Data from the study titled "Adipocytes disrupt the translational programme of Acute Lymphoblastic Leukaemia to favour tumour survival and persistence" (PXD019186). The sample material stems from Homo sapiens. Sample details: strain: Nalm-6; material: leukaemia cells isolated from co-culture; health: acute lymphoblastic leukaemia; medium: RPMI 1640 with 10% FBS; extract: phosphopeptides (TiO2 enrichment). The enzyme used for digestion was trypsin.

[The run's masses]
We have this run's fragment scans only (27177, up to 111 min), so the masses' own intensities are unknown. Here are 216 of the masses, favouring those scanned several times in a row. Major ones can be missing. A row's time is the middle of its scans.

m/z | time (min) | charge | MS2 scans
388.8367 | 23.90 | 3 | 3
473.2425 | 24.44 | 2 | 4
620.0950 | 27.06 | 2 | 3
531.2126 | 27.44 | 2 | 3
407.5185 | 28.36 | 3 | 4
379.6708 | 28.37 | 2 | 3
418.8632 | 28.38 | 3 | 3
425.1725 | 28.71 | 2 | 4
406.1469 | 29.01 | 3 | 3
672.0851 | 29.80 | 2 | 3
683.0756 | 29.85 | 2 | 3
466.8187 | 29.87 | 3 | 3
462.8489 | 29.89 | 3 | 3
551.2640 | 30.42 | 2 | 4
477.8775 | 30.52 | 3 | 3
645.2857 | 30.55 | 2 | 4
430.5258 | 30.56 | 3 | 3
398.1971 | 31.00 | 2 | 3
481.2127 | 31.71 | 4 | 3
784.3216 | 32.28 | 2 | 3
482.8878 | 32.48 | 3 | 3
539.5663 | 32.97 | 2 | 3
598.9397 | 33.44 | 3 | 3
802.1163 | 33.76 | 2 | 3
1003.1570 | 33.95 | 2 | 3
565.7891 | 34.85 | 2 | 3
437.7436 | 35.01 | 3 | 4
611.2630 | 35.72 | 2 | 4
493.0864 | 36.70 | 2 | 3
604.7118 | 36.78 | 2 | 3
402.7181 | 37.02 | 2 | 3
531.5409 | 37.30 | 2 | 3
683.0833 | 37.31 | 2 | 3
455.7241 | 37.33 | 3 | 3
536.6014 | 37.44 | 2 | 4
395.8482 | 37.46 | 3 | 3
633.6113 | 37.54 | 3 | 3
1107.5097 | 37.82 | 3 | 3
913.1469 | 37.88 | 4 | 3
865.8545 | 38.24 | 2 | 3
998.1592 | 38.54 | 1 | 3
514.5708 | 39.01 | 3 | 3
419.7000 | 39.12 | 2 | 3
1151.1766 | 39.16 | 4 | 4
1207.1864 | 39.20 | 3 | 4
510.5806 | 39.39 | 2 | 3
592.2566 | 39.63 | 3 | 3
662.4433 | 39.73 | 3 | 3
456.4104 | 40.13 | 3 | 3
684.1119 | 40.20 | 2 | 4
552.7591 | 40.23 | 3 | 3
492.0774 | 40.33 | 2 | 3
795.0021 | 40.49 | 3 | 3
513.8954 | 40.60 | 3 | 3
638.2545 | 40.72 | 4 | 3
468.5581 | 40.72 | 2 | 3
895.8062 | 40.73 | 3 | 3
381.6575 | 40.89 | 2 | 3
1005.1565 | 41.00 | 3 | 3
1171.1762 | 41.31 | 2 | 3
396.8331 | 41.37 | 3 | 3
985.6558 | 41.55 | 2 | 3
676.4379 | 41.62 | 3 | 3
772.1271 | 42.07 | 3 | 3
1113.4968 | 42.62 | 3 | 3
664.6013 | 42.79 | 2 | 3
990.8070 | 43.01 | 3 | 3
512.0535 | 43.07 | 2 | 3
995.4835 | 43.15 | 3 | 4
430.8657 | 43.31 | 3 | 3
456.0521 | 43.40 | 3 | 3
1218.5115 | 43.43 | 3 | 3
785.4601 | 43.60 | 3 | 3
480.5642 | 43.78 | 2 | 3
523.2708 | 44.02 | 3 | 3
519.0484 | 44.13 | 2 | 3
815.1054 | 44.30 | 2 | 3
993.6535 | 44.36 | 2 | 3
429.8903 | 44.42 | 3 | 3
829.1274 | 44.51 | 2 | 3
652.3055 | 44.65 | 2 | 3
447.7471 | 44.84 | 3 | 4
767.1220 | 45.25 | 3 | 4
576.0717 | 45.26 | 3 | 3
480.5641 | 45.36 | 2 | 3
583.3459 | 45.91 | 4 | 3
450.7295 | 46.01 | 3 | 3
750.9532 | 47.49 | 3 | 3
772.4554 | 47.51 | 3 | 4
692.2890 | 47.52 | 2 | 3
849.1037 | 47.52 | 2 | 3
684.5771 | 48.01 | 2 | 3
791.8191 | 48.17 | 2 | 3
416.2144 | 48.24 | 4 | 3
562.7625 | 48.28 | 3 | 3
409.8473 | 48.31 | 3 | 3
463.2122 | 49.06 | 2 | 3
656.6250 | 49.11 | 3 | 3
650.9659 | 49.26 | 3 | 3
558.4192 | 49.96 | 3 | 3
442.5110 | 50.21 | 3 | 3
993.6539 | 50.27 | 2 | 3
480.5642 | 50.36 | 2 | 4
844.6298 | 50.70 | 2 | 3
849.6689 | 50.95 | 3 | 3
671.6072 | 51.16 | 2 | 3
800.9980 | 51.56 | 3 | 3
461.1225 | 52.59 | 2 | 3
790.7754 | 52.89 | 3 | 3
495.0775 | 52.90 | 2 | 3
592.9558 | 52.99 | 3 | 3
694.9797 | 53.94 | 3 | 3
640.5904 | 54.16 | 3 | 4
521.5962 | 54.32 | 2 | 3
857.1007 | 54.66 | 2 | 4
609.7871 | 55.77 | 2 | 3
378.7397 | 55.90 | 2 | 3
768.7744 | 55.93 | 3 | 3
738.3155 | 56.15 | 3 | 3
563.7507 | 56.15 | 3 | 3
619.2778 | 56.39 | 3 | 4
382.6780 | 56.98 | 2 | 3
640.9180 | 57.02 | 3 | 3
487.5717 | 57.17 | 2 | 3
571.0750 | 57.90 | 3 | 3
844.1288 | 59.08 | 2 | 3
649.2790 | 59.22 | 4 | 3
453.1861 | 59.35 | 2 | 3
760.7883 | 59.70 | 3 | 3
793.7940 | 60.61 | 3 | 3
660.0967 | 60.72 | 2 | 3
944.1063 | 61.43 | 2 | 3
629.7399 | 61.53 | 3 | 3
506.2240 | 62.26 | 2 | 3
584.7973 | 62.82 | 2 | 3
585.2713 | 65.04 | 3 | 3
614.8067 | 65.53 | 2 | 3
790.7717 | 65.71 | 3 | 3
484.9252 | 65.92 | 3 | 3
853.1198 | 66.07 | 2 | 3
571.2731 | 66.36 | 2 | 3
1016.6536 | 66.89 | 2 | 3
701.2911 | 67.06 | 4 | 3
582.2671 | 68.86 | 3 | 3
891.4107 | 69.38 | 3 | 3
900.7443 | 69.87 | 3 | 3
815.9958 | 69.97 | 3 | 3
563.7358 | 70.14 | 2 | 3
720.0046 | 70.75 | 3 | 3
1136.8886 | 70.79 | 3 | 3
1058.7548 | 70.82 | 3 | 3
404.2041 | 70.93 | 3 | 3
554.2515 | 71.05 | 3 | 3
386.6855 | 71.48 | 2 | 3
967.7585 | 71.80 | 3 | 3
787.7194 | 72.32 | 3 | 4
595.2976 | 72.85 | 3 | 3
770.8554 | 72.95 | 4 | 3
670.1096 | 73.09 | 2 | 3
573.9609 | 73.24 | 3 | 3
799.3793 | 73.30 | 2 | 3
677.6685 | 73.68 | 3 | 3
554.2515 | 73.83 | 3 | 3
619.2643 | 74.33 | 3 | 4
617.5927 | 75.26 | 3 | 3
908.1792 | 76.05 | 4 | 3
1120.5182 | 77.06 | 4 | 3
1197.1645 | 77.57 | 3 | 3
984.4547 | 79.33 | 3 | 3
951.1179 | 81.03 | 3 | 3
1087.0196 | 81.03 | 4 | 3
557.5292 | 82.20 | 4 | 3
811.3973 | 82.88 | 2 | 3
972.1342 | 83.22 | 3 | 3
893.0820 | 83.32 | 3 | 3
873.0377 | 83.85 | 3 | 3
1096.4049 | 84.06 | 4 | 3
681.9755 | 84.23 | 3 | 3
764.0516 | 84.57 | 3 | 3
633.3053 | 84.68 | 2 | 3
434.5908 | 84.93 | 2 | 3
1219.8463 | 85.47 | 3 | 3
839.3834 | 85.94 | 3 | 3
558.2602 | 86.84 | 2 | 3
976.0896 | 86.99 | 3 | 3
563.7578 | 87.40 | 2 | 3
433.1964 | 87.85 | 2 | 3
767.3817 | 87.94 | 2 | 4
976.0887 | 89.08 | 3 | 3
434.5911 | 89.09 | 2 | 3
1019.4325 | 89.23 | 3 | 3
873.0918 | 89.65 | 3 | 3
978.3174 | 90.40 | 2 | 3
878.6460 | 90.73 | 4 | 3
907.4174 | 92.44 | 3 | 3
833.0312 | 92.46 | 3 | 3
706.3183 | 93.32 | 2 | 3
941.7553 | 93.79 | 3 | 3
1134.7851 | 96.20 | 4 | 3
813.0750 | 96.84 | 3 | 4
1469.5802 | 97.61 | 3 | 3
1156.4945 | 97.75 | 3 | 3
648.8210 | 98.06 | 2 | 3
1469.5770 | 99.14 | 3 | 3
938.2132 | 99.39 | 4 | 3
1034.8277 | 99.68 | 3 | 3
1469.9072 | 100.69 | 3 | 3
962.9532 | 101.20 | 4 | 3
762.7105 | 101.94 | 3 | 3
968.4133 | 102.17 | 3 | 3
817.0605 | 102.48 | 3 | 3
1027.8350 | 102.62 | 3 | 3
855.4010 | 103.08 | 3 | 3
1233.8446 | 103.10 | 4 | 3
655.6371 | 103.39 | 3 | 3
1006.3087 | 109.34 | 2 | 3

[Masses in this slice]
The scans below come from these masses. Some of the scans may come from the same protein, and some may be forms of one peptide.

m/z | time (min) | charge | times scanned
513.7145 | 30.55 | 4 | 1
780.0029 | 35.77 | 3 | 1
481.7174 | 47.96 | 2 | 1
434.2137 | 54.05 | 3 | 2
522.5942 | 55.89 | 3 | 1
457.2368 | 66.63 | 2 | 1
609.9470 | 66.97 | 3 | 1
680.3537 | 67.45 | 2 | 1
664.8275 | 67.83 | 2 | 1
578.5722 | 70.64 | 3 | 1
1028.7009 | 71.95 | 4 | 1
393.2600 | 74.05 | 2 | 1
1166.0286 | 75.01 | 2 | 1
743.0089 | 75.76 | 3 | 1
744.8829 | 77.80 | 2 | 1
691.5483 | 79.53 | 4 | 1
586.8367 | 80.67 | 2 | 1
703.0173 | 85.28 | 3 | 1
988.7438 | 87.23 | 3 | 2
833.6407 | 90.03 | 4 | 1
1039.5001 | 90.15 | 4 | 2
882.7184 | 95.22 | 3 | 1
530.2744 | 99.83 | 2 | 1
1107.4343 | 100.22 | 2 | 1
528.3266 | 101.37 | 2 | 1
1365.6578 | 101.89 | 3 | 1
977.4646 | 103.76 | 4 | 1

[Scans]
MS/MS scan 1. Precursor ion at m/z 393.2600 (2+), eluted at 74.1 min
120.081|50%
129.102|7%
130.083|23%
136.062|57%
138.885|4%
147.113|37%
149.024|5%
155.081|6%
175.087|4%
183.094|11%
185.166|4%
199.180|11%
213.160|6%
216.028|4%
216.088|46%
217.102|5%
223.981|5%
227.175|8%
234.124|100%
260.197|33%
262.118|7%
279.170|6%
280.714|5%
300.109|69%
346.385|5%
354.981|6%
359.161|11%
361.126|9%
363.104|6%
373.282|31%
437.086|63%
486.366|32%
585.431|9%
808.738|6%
Match: EAVLLLK
ID confidence: very likely
Interpreted peaks: 129.102 y1-H2O+; 147.113 y1+; 260.197 y2+; 373.282 y3+; 486.366 y4+; 585.431 y5+

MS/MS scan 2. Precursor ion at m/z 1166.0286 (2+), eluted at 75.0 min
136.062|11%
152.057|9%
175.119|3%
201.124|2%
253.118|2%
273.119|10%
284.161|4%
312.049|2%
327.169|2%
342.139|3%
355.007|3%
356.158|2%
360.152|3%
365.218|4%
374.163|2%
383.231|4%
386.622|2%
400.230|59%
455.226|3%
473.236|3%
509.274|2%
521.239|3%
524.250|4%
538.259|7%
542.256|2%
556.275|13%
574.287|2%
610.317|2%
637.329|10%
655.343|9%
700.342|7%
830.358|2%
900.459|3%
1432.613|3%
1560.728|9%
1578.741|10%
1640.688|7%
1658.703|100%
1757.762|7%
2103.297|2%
Match: SGQSLTVPESTYT[Phospho]SIQGDPQR
ID confidence: long shot
Not ruled out: SGQSLTVPES[Phospho]TYTSIQGDPQR - long shot; SGQSLTVPEST[Phospho]YTSIQGDPQR - long shot; SGQSLTVPESTY[Phospho]TSIQGDPQR - long shot
The peaks do not settle the modification site.
Interpreted peaks (first sequence): 175.119 y1+; 201.124 int. SL; 273.119 b3+; 342.139 b4-H2O+; 360.152 b4+; 400.230 y3+; 455.226 b5-H2O+; 473.236 b5+; 556.275 b6-H2O+; 574.287 b6+; 655.343 b7-H2O+; 700.342 y6+; 900.459 y8+; 1432.613 y12+; 1560.728 y14-H3PO4+; 1640.688 y14-H2O+; 1658.703 y14+; 1757.762 y15+

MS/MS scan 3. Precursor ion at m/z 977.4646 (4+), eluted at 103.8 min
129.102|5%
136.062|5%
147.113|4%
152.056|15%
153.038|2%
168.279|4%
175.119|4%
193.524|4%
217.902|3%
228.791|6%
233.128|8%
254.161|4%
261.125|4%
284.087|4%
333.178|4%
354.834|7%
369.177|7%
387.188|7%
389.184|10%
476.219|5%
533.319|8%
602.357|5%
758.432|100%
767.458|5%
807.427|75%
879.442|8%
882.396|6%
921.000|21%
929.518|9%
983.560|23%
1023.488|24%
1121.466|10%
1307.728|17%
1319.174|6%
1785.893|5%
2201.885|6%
Match: EN[Deamidated]GLPYQSPSVPGSMKLS[Phospho]PQDPRPLS[Phospho]PGALQLAGEK
ID confidence: toss-up
Interpreted peaks: 129.102 y1-H2O+; 147.113 y1+; 233.128 int. PY-CO; 254.161 int. PR; 261.125 int. PY; 284.087 b3-H2O+; 333.178 y3+; 387.188 y4-NH3+; 389.184 int. PYQ; 476.219 int. PYQS; 758.432 y7+; 807.427 y15++; 983.560 y10+

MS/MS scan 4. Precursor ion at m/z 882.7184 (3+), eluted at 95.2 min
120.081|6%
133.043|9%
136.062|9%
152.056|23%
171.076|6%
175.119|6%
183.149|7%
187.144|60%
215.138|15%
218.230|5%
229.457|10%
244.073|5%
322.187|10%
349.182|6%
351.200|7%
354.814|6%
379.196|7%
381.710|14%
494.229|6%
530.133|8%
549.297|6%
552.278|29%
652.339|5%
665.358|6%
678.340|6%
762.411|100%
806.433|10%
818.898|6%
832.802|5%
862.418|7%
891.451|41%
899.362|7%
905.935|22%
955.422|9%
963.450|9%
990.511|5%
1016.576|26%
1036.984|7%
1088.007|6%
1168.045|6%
Match: TIC[Carbamidomethyl]TFDSSGFESMS[Phospho]PIKETVSSR
ID confidence: likely
Not ruled out: TIC[Carbamidomethyl]TFDSSGFES[Phospho]MSPIKETVSSR - long shot
The peaks do not settle the modification site.
Interpreted peaks (first sequence): 120.081 immonium F; 133.043 immonium C(cam); 175.119 y1+; 187.144 a2+; 215.138 b2+; 349.182 y3+; 549.297 y5+; 652.339 y12-H3PO4++; 678.340 y6+; 806.433 y7+; 818.898 y15-H3PO4++; 862.418 y16-H3PO4++; 905.935 y17-H3PO4++; 963.450 y18-H3PO4++; 1016.576 y9+; 1036.984 y19-H3PO4++

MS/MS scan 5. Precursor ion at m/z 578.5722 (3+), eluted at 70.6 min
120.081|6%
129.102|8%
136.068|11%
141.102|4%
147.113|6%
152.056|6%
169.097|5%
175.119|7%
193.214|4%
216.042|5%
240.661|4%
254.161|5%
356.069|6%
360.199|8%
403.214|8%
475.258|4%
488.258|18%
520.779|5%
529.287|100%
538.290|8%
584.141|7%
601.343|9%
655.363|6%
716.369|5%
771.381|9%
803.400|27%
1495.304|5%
Match: ENDY[Phospho]ESISDLQQGR
ID confidence: likely
Not ruled out: ENDYES[Phospho]ISDLQQGR - long shot
The peaks do not settle the modification site.
Interpreted peaks (first sequence): 175.119 y1+; 216.042 immonium Y(ph); 360.199 y3+; 488.258 y4+; 584.141 b4-H2O+; 601.343 y5+; 716.369 y6+; 803.400 y7+

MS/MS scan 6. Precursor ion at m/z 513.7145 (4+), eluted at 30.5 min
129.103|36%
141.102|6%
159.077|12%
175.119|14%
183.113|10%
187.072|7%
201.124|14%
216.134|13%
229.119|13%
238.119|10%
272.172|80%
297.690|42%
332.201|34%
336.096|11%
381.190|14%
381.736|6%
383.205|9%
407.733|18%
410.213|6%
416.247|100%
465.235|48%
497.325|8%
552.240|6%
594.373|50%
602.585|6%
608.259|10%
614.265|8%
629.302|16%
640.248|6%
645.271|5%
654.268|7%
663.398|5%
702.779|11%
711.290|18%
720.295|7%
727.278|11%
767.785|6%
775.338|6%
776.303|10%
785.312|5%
Match: IDASKNEEDEGHSNSS[Phospho]PR
ID confidence: likely
Not ruled out: IDASKNEEDEGHSNS[Phospho]SPR - long shot
The peaks do not settle the modification site.
Interpreted peaks (first sequence): 175.119 y1+; 201.124 a2+; 229.119 b2+; 272.172 y2+; 629.302 y6-H3PO4+; 640.248 y5+; 720.295 y13-H3PO4++; 727.278 y6+

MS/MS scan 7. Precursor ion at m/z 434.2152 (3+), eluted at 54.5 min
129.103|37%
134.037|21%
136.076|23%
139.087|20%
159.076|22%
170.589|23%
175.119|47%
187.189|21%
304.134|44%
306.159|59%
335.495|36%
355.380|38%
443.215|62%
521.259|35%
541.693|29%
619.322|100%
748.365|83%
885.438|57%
Match: ASTGVHEALEMR
ID confidence: near certain
Interpreted peaks: 159.076 b2+; 175.119 y1+; 306.159 y2+; 443.215 y7++; 521.259 y9++; 619.322 y5+; 748.365 y6+

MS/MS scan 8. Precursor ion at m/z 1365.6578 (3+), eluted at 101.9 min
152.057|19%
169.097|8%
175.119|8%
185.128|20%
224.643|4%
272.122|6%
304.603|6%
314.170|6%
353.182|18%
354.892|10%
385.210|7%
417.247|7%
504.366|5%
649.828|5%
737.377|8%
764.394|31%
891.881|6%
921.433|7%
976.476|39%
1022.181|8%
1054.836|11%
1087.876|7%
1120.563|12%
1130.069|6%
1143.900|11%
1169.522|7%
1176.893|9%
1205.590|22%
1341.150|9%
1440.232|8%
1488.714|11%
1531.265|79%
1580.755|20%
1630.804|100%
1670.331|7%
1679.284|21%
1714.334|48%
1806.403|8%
Match: LAEAPSPAPTPSPTPVEDLGPQTSTSPGRLS[Phospho]PDFAEELR
ID confidence: toss-up
Not ruled out: LAEAPSPAPTPSPTPVEDLGPQTSTS[Phospho]PGRLSPDFAEELR - long shot; LAEAPSPAPTPSPTPVEDLGPQTS[Phospho]TSPGRLSPDFAEELR - long shot; LAEAPSPAPTPSPTPVEDLGPQTST[Phospho]SPGRLSPDFAEELR - long shot
The peaks do not settle the modification site.
Interpreted peaks (first sequence): 169.097 int. AP; 175.119 y1+; 185.128 b2+; 272.122 int. AEA; 314.170 b3+; 353.182 int. APSP; 385.210 b4+; 417.247 y3+; 737.377 b8+; 764.394 y6+; 921.433 y16++; 976.476 y8+; 1120.563 y21-H3PO4++; 1341.150 y24++; 1488.714 y27++; 1580.755 y29++; 1630.804 y31-H3PO4++

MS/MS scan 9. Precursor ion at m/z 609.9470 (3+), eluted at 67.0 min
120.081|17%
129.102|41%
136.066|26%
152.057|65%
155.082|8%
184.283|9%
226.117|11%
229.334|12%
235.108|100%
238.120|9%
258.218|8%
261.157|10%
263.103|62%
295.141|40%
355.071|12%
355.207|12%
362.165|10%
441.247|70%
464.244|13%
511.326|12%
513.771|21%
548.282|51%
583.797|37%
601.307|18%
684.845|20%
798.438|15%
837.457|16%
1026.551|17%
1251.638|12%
Match: DFVTTAS[Phospho]PSLQHTTSR
ID confidence: very likely
Interpreted peaks: 120.081 immonium F; 235.108 a2+; 263.103 b2+; 362.165 b3+; 464.244 y4+; 513.771 y9++; 548.282 y10-H3PO4++; 583.797 y11-H3PO4++; 601.307 y5+; 684.845 y13-H3PO4++; 1026.551 y9+

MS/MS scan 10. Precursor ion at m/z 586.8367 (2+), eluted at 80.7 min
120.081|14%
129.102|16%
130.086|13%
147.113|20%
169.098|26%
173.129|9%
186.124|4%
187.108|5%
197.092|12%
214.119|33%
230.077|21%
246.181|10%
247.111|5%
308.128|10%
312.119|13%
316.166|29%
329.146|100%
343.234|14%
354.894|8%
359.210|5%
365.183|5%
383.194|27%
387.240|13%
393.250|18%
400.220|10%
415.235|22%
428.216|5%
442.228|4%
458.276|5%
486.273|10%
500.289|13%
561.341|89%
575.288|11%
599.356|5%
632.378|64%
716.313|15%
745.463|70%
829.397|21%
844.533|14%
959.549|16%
Match: VNDVIAPAFVK
ID confidence: near certain
Interpreted peaks: 120.081 immonium F; 129.102 y1-H2O+; 130.086 y1-NH3+; 147.113 y1+; 169.098 int. AP; 186.124 a2+; 197.092 b2-NH3+; 214.119 b2+; 230.077 int. ND; 246.181 y2+; 312.119 b3-NH3+; 316.166 int. PAF; 329.146 b3+; 393.250 y3+; 400.220 a4+; 415.235 int. PAFV; 428.216 b4+; 442.228 int. NDVI; 561.341 y5+; 632.378 y6+; 745.463 y7+; 844.533 y8+; 959.549 y9+

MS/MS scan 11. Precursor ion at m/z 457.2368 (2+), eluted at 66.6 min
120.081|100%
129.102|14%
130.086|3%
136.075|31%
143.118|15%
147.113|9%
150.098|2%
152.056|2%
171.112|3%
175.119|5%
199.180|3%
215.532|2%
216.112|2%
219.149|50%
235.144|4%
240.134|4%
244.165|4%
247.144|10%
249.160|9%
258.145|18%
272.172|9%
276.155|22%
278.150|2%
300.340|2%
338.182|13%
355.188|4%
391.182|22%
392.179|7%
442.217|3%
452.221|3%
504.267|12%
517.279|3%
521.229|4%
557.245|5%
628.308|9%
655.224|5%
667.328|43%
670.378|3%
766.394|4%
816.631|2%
Match: FVYLDEK
ID confidence: near certain
Interpreted peaks: 120.081 immonium F; 129.102 y1-H2O+; 130.086 y1-NH3+; 136.075 immonium Y; 147.113 y1+; 219.149 a2+; 247.144 b2+; 258.145 y2-H2O+; 276.155 y2+; 391.182 y3+; 392.179 int. YLD; 504.267 y4+; 667.328 y5+; 766.394 y6+

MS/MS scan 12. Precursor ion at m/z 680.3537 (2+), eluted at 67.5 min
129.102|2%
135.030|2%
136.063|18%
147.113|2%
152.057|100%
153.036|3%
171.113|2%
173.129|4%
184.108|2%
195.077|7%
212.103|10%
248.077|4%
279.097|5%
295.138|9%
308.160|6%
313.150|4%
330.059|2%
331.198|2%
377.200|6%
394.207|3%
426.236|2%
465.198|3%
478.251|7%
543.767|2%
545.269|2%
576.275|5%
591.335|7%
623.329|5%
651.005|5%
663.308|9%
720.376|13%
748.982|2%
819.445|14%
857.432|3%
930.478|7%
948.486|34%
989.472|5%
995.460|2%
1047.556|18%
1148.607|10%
Match: NPTVEVELTTEK
ID confidence: near certain
Interpreted peaks: 129.102 y1-H2O+; 147.113 y1+; 184.108 a2+; 195.077 b2-NH3+; 212.103 b2+; 295.138 b3-H2O+; 313.150 b3+; 377.200 y3+; 394.207 b4-H2O+; 478.251 y4+; 591.335 y5+; 623.329 y11++; 720.376 y6+; 819.445 y7+; 930.478 y8-H2O+; 948.486 y8+; 1047.556 y9+; 1148.607 y10+

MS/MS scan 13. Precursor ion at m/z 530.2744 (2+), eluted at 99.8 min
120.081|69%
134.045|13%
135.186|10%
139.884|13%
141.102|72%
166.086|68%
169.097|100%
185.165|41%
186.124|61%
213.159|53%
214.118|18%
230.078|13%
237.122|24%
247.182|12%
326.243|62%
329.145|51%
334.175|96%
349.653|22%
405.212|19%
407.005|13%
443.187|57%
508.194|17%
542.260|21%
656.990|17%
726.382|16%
Match: NVNDVIAPAF
ID confidence: near certain
Interpreted peaks: 120.081 immonium F; 141.102 int. AP-CO; 166.086 y1+; 169.097 int. AP; 185.165 int. VI-CO; 186.124 a2+; 213.159 int. VI; 214.118 b2+; 230.078 int. ND; 237.122 y2+; 329.145 int. VND; 334.175 y3+; 405.212 y4+; 443.187 b4+; 542.260 b5+; 726.382 b7+

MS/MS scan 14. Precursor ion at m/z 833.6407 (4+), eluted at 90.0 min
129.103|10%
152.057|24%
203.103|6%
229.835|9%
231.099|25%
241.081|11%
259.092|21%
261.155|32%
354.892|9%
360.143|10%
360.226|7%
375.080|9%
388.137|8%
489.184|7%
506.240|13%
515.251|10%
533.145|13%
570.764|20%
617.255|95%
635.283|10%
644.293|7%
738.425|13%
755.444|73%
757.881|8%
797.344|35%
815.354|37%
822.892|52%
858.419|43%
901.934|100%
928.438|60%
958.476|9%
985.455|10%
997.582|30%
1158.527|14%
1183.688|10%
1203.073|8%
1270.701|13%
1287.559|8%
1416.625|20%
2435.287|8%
Match: SREEDPTLTEEEISAMY[Phospho]SSVNKPGQLVNK
ID confidence: near certain
Interpreted peaks: 129.103 y1-H2O+; 203.103 int. TE-CO; 231.099 int. TE; 241.081 int. EE-H2O; 259.092 int. EE; 261.155 y2+; 360.143 int. TEE; 360.226 y3+; 375.080 int. MY[Phospho]; 388.137 int. EEE; 489.184 int. TEEE; 506.240 b9-H2O++; 515.251 b9++; 533.145 int. SAMY[Phospho]; 570.764 b10-H2O++; 617.255 b5+; 635.283 b11-H2O++; 644.293 b11++; 738.425 y7-NH3+; 755.444 y7+; 797.344 b7-H2O+; 815.354 b7+; 822.892 y14++; 858.419 y15++; 901.934 y16++; 928.438 b8+; 958.476 y17++; 997.582 y9+; 1158.527 b10+; 1183.688 y11+; 1270.701 y12+; 1287.559 b11+; 1416.625 b12+

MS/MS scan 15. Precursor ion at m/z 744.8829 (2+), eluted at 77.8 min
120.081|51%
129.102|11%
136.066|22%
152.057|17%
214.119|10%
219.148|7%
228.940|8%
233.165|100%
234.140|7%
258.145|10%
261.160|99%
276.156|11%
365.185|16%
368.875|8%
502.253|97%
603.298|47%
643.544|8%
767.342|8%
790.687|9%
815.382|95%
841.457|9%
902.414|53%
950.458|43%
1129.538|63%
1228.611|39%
Match: IFVGGLSPDTPEEK
ID confidence: near certain
Interpreted peaks: 120.081 immonium F; 129.102 y1-H2O+; 214.119 int. VGG; 233.165 a2+; 258.145 y2-H2O+; 261.160 b2+; 276.156 y2+; 502.253 y4+; 603.298 y5+; 815.382 y7+; 902.414 y8+; 1129.538 y11+; 1228.611 y12+

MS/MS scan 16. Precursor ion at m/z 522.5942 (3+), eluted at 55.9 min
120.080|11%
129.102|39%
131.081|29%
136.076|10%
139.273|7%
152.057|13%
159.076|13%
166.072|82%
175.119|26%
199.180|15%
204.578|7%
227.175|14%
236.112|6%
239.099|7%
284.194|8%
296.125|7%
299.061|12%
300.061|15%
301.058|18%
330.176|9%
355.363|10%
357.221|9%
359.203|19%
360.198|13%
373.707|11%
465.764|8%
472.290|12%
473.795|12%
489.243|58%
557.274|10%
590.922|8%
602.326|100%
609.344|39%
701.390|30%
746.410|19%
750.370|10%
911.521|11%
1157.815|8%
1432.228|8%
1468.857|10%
Match: SASNKS[Phospho]PLVLEANR
ID confidence: likely
Not ruled out: SAS[Phospho]NKSPLVLEANR - long shot
The peaks do not settle the modification site.
Interpreted peaks (first sequence): 131.081 a2+; 159.076 b2+; 175.119 y1+; 236.112 b5-NH3++; 330.176 int. SNK; 360.198 y3+; 489.243 y4+; 557.274 b6-H3PO4+; 602.326 y5+; 701.390 y6+; 911.521 y8+

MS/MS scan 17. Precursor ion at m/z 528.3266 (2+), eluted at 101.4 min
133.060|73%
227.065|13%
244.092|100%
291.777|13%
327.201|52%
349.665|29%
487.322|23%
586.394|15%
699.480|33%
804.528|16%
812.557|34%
Match: IQDIVRRR
ID confidence: likely
Interpreted peaks: 487.322 y3+; 586.394 y4+; 699.480 y5+

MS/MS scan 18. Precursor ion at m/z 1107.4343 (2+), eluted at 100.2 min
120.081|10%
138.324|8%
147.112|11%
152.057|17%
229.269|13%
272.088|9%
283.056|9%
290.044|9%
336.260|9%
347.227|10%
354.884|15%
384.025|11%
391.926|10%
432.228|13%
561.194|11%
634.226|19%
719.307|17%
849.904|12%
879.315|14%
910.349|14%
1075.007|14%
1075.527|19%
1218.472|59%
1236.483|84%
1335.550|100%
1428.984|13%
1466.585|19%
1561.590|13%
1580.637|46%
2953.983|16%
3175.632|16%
Match: DSSSQENMVEDC[Carbamidomethyl]LY[Phospho]ETVK
ID confidence: very likely
Interpreted peaks: 147.112 y1+; 272.088 b3-H2O+; 347.227 y3+; 634.226 b6+; 719.307 y5+; 879.315 b8+; 1218.472 y9-H2O+; 1236.483 y9+; 1335.550 y10+; 1466.585 y11+; 1580.637 y12+

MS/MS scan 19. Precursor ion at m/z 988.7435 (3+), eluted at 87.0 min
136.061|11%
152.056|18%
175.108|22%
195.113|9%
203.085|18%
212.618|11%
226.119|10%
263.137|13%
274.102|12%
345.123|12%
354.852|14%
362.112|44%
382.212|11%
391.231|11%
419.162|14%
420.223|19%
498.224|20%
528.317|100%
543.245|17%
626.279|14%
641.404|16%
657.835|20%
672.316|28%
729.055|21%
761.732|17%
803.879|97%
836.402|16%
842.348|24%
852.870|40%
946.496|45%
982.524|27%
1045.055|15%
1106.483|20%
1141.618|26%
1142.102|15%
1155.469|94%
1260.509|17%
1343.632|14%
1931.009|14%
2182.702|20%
Match: MAESPC[Carbamidomethyl]SPSGQQPPS[Phospho]PPS[Phospho]PDELPANVK
ID confidence: very likely
Interpreted peaks: 203.085 b2+; 345.123 int. SPC[Carbamidomethyl]; 362.112 int. PPS[Phospho]; 382.212 int. PANV; 419.162 b4+; 528.317 y5+; 641.404 y6+; 672.316 y12++; 803.879 y15-H3PO4++; 852.870 y15++; 982.524 y9+; 1260.509 b12+; 1343.632 y12+

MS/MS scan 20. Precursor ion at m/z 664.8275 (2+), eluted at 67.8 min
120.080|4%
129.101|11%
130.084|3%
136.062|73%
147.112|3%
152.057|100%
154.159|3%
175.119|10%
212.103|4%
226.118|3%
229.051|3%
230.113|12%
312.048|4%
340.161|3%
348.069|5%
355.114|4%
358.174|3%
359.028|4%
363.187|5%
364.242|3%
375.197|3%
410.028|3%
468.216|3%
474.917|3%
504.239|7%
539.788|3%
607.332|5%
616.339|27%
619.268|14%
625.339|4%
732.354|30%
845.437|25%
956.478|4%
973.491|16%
Match: no confident match

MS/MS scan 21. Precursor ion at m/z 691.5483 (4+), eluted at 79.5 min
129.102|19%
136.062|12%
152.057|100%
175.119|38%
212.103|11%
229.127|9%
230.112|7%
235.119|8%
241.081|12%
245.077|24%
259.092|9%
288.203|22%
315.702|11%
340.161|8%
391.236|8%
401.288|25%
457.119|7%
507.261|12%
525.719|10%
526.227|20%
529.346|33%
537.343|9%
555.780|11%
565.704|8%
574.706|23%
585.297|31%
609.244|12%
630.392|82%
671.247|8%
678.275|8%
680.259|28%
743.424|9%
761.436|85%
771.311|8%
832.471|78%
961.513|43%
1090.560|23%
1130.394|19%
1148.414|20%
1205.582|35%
Match: EKDS[Phospho]PHMQDPNQADEEAMTQIIR
ID confidence: near certain
Interpreted peaks: 175.119 y1+; 212.103 int. PN; 230.112 int. TQ; 235.119 int. PH; 241.081 int. EE-H2O; 245.077 int. DE; 259.092 int. EE; 288.203 y2+; 315.702 y5++; 340.161 int. PNQ; 401.288 y3+; 525.719 b9-H3PO4++; 526.227 int. PNQAD; 529.346 y4+; 565.704 b9-H2O++; 574.706 b9++; 609.244 int. PHMQD; 630.392 y5+; 671.247 b11-H2O++; 680.259 b11++; 743.424 y6-H2O+; 761.436 y6+; 832.471 y7+; 961.513 y8+; 1090.560 y9+; 1130.394 b9-H2O+; 1148.414 b9+; 1205.582 y10+

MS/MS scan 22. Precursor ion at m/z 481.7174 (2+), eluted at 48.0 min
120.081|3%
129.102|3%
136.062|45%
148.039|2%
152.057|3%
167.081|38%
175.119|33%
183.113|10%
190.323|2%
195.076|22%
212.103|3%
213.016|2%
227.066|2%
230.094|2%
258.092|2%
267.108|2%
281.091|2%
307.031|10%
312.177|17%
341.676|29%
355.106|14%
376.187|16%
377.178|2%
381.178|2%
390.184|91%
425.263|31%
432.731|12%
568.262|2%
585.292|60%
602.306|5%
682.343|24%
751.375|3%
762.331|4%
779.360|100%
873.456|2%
Match: LS[Phospho]PC[Carbamidomethyl]LHR
ID confidence: near certain
Interpreted peaks: 175.119 y1+; 183.113 b2-H3PO4+; 281.091 b2+; 312.177 y2+; 341.676 y5++; 376.187 y6-H3PO4++; 425.263 y3+; 432.731 prec-H3PO4++; 568.262 y4-NH3+; 585.292 y4+; 682.343 y5+; 751.375 y6-H3PO4+

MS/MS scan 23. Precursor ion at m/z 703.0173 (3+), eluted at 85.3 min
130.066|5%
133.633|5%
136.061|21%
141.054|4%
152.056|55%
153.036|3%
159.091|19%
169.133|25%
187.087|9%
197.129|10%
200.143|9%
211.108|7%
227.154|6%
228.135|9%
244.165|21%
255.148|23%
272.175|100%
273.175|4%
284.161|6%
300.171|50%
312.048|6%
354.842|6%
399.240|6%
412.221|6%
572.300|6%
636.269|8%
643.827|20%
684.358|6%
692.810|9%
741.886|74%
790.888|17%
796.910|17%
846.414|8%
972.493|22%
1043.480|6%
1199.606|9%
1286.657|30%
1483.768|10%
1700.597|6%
Match: WIVQPVSGAVYDRPGAS[Phospho]PK
ID confidence: very likely
Interpreted peaks: 159.091 immonium W; 169.133 int. PV-CO; 197.129 int. PV; 228.135 int. VQ; 244.165 y2+; 272.175 a2+; 284.161 int. PVS; 300.171 b2+; 399.240 b3+; 412.221 int. QPVS; 636.269 y6+; 643.827 y13-H3PO4++; 692.810 y13++; 741.886 y15-H3PO4++; 790.888 y15++; 972.493 y9-H3PO4+; 1199.606 y12-H3PO4+; 1286.657 y13-H3PO4+

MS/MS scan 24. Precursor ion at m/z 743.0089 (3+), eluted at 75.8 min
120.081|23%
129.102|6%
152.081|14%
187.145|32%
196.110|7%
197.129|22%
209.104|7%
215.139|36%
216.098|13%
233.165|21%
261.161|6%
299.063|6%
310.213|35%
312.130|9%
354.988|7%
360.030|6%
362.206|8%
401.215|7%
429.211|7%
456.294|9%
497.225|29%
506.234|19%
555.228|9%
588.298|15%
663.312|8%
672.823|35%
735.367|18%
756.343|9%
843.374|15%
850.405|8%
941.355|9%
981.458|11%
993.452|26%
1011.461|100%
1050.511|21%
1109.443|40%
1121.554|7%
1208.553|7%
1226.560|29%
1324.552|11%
Match: LTIFGNSAVSQPASSSNHS[Phospho]SR
ID confidence: long shot
Not ruled out: LTIFGNSAVSQPASSSNHSS[Phospho]R - long shot; LTIFGNSAVSQPASSS[Phospho]NHSSR - long shot; LTIFGNSAVSQPASS[Phospho]SNHSSR - long shot
The peaks do not settle the modification site.
Interpreted peaks (first sequence): 120.081 immonium F; 187.145 a2+; 197.129 b2-H2O+; 215.139 b2+; 216.098 int. SQ; 233.165 int. IF-CO; 261.161 int. IF; 310.213 b3-H2O+; 506.234 y10-H3PO4++; 555.228 y10++; 663.312 y13-H3PO4++; 756.343 y7-H3PO4+; 843.374 y8-H3PO4+; 941.355 y8+; 1011.461 y10-H3PO4+; 1109.443 y10+; 1226.560 y12-H3PO4+; 1324.552 y12+

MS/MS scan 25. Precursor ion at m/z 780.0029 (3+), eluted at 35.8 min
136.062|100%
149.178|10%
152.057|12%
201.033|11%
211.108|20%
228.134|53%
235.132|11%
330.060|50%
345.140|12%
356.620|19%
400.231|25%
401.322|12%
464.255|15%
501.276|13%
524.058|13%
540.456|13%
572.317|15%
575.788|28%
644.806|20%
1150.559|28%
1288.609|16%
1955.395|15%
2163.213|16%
Match: VQQSSESSTSS[Phospho]PSQHEATPGAR
ID confidence: long shot
Not ruled out: VQQSS[Phospho]ESSTSSPSQHEATPGAR - long shot; VQQSSES[Phospho]STSSPSQHEATPGAR - long shot; VQQSSESS[Phospho]TSSPSQHEATPGAR - long shot
The peaks do not settle the modification site.
Interpreted peaks (first sequence): 211.108 b2-NH3+; 228.134 b2+; 400.231 y4+; 501.276 y5+; 572.317 y6+; 575.788 y11++; 1150.559 y11+

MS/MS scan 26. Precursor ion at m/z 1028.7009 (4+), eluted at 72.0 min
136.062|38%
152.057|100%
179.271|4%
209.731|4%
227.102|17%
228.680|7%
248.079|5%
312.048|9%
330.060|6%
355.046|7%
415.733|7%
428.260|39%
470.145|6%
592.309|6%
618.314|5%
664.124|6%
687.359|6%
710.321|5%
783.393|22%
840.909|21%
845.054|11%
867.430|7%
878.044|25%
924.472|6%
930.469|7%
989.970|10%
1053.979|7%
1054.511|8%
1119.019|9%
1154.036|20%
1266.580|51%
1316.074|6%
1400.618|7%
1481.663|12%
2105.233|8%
Match: KGGSYVFQSDEGPEPEAEES[Phospho]DLDSGSVHSASGRPDGPVR
ID confidence: toss-up
Interpreted peaks: 428.260 y4+; 592.309 b6+; 618.314 y12++; 783.393 y16++; 840.909 y17++; 867.430 b8+; 1053.979 y21-H3PO4++; 1154.036 y23-H3PO4++; 1316.074 y25++; 1481.663 b14+

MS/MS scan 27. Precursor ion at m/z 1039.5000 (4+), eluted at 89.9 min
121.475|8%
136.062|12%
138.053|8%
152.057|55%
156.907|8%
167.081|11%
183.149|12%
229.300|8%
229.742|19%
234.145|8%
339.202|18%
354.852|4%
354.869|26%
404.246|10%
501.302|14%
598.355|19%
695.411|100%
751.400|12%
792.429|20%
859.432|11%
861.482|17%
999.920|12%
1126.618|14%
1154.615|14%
Match: VTPLQSPIDKPSDSLSIGNGDNSQQISNSDTPS[Phospho]PPPGLSK
ID confidence: toss-up
Not ruled out: VTPLQSPIDKPSDSLSIGNGDNSQQISNSDT[Phospho]PSPPPGLSK - long shot
The peaks do not settle the modification site.
Interpreted peaks (first sequence): 234.145 y2+; 339.202 y7-H2O++; 404.246 y4+; 501.302 y5+; 598.355 y6+; 695.411 y7+; 861.482 y9-H3PO4+

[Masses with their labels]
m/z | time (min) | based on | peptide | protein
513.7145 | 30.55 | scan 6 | IDASKNEEDEGHSNSS[Phospho]PR (site uncertain) | HNRNPD
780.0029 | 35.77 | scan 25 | VQQSSESSTSS[Phospho]PSQHEATPGAR (only a guess) | ZC3H11A (or a close relative), if the peptide is right
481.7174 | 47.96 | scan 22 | LS[Phospho]PC[Carbamidomethyl]LHR | FAM117A
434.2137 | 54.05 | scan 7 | ASTGVHEALEMR | ENO1 of Saccharomyces cerevisiae, a contaminant
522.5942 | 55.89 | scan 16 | SASNKS[Phospho]PLVLEANR (site uncertain) | BAP1
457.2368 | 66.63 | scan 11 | FVYLDEK | TCL1A
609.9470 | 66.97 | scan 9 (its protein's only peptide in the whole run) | DFVTTAS[Phospho]PSLQHTTSR | KIAA1328 (rests on one peptide)
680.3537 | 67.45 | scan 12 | NPTVEVELTTEK | ENO1 of Saccharomyces cerevisiae, a contaminant
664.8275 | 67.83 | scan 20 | unlabelled | -
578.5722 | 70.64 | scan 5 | ENDY[Phospho]ESISDLQQGR (site uncertain) | PAG1
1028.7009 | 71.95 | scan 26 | KGGSYVFQSDEGPEPEAEES[Phospho]DLDSGSVHSASGRPDGPVR (uncertain) | CHD3, if the peptide is right
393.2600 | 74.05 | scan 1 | EAVLLLK | RPL4
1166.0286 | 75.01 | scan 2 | SGQSLTVPESTYT[Phospho]SIQGDPQR (site uncertain) | PAG1
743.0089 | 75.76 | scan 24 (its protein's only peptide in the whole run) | LTIFGNSAVSQPASSSNHS[Phospho]SR (site uncertain) | NEDD4 (rests on one peptide)
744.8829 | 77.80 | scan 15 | IFVGGLSPDTPEEK | HNRNPD
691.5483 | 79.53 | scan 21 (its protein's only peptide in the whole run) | EKDS[Phospho]PHMQDPNQADEEAMTQIIR | NFYA (rests on one peptide)
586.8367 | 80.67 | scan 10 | VNDVIAPAFVK | ENO1 of Saccharomyces cerevisiae, a contaminant
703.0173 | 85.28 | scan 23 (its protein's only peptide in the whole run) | WIVQPVSGAVYDRPGAS[Phospho]PK | NUP160 (rests on one peptide)
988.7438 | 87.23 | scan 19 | MAESPC[Carbamidomethyl]SPSGQQPPS[Phospho]PPS[Phospho]PDELPANVK | SCRIB
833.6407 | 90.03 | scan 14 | SREEDPTLTEEEISAMY[Phospho]SSVNKPGQLVNK | PAG1
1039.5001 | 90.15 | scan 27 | VTPLQSPIDKPSDSLSIGNGDNSQQISNSDTPS[Phospho]PPPGLSK (only a guess) | a variant or close relative of CNOT4, if the peptide is right
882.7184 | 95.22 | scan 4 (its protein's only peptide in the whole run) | TIC[Carbamidomethyl]TFDSSGFESMS[Phospho]PIKETVSSR (site uncertain) | CDCA2 (rests on one peptide)
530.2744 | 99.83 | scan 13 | NVNDVIAPAF | ENO1 of Saccharomyces cerevisiae, a contaminant
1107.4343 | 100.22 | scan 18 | DSSSQENMVEDC[Carbamidomethyl]LY[Phospho]ETVK | PAG1
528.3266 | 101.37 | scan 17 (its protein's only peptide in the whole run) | IQDIVRRR (uncertain) | TRPM2, if the peptide is right (rests on one peptide)
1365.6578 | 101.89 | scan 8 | LAEAPSPAPTPSPTPVEDLGPQTSTSPGRLS[Phospho]PDFAEELR (site uncertain) | a variant or close relative of SCRIB
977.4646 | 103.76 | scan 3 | EN[Deamidated]GLPYQSPSVPGSMKLS[Phospho]PQDPRPLS[Phospho]PGALQLAGEK (uncertain) | DOT1L, if the peptide is right

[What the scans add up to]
- Scans 2, 5, 14 and 18: 4 peptides of Phosphoprotein associated with glycosphingolipid-enriched microdomains 1 (PAG1, Q9NWQ8). These scans cover residues 168-185, 301-350 and 414-427 of its 432 residues.
- Scans 6 and 15: 2 peptides of Heterogeneous nuclear ribonucleoprotein D0 (HNRNPD, Q14103). These scans cover residues 68-85 and 184-197 of its 355 residues.
- Scans 7, 10, 12 and 13: 4 peptides of Enolase 1 (ENO1, P00924, Saccharomyces cerevisiae), a common contaminant. These scans cover residues 17-28, 39-50 and 68-79 of its 437 residues.
- Scans 8 and 19: 2 peptides of Protein scribble homolog (SCRIB, Q14160) or of its close relatives.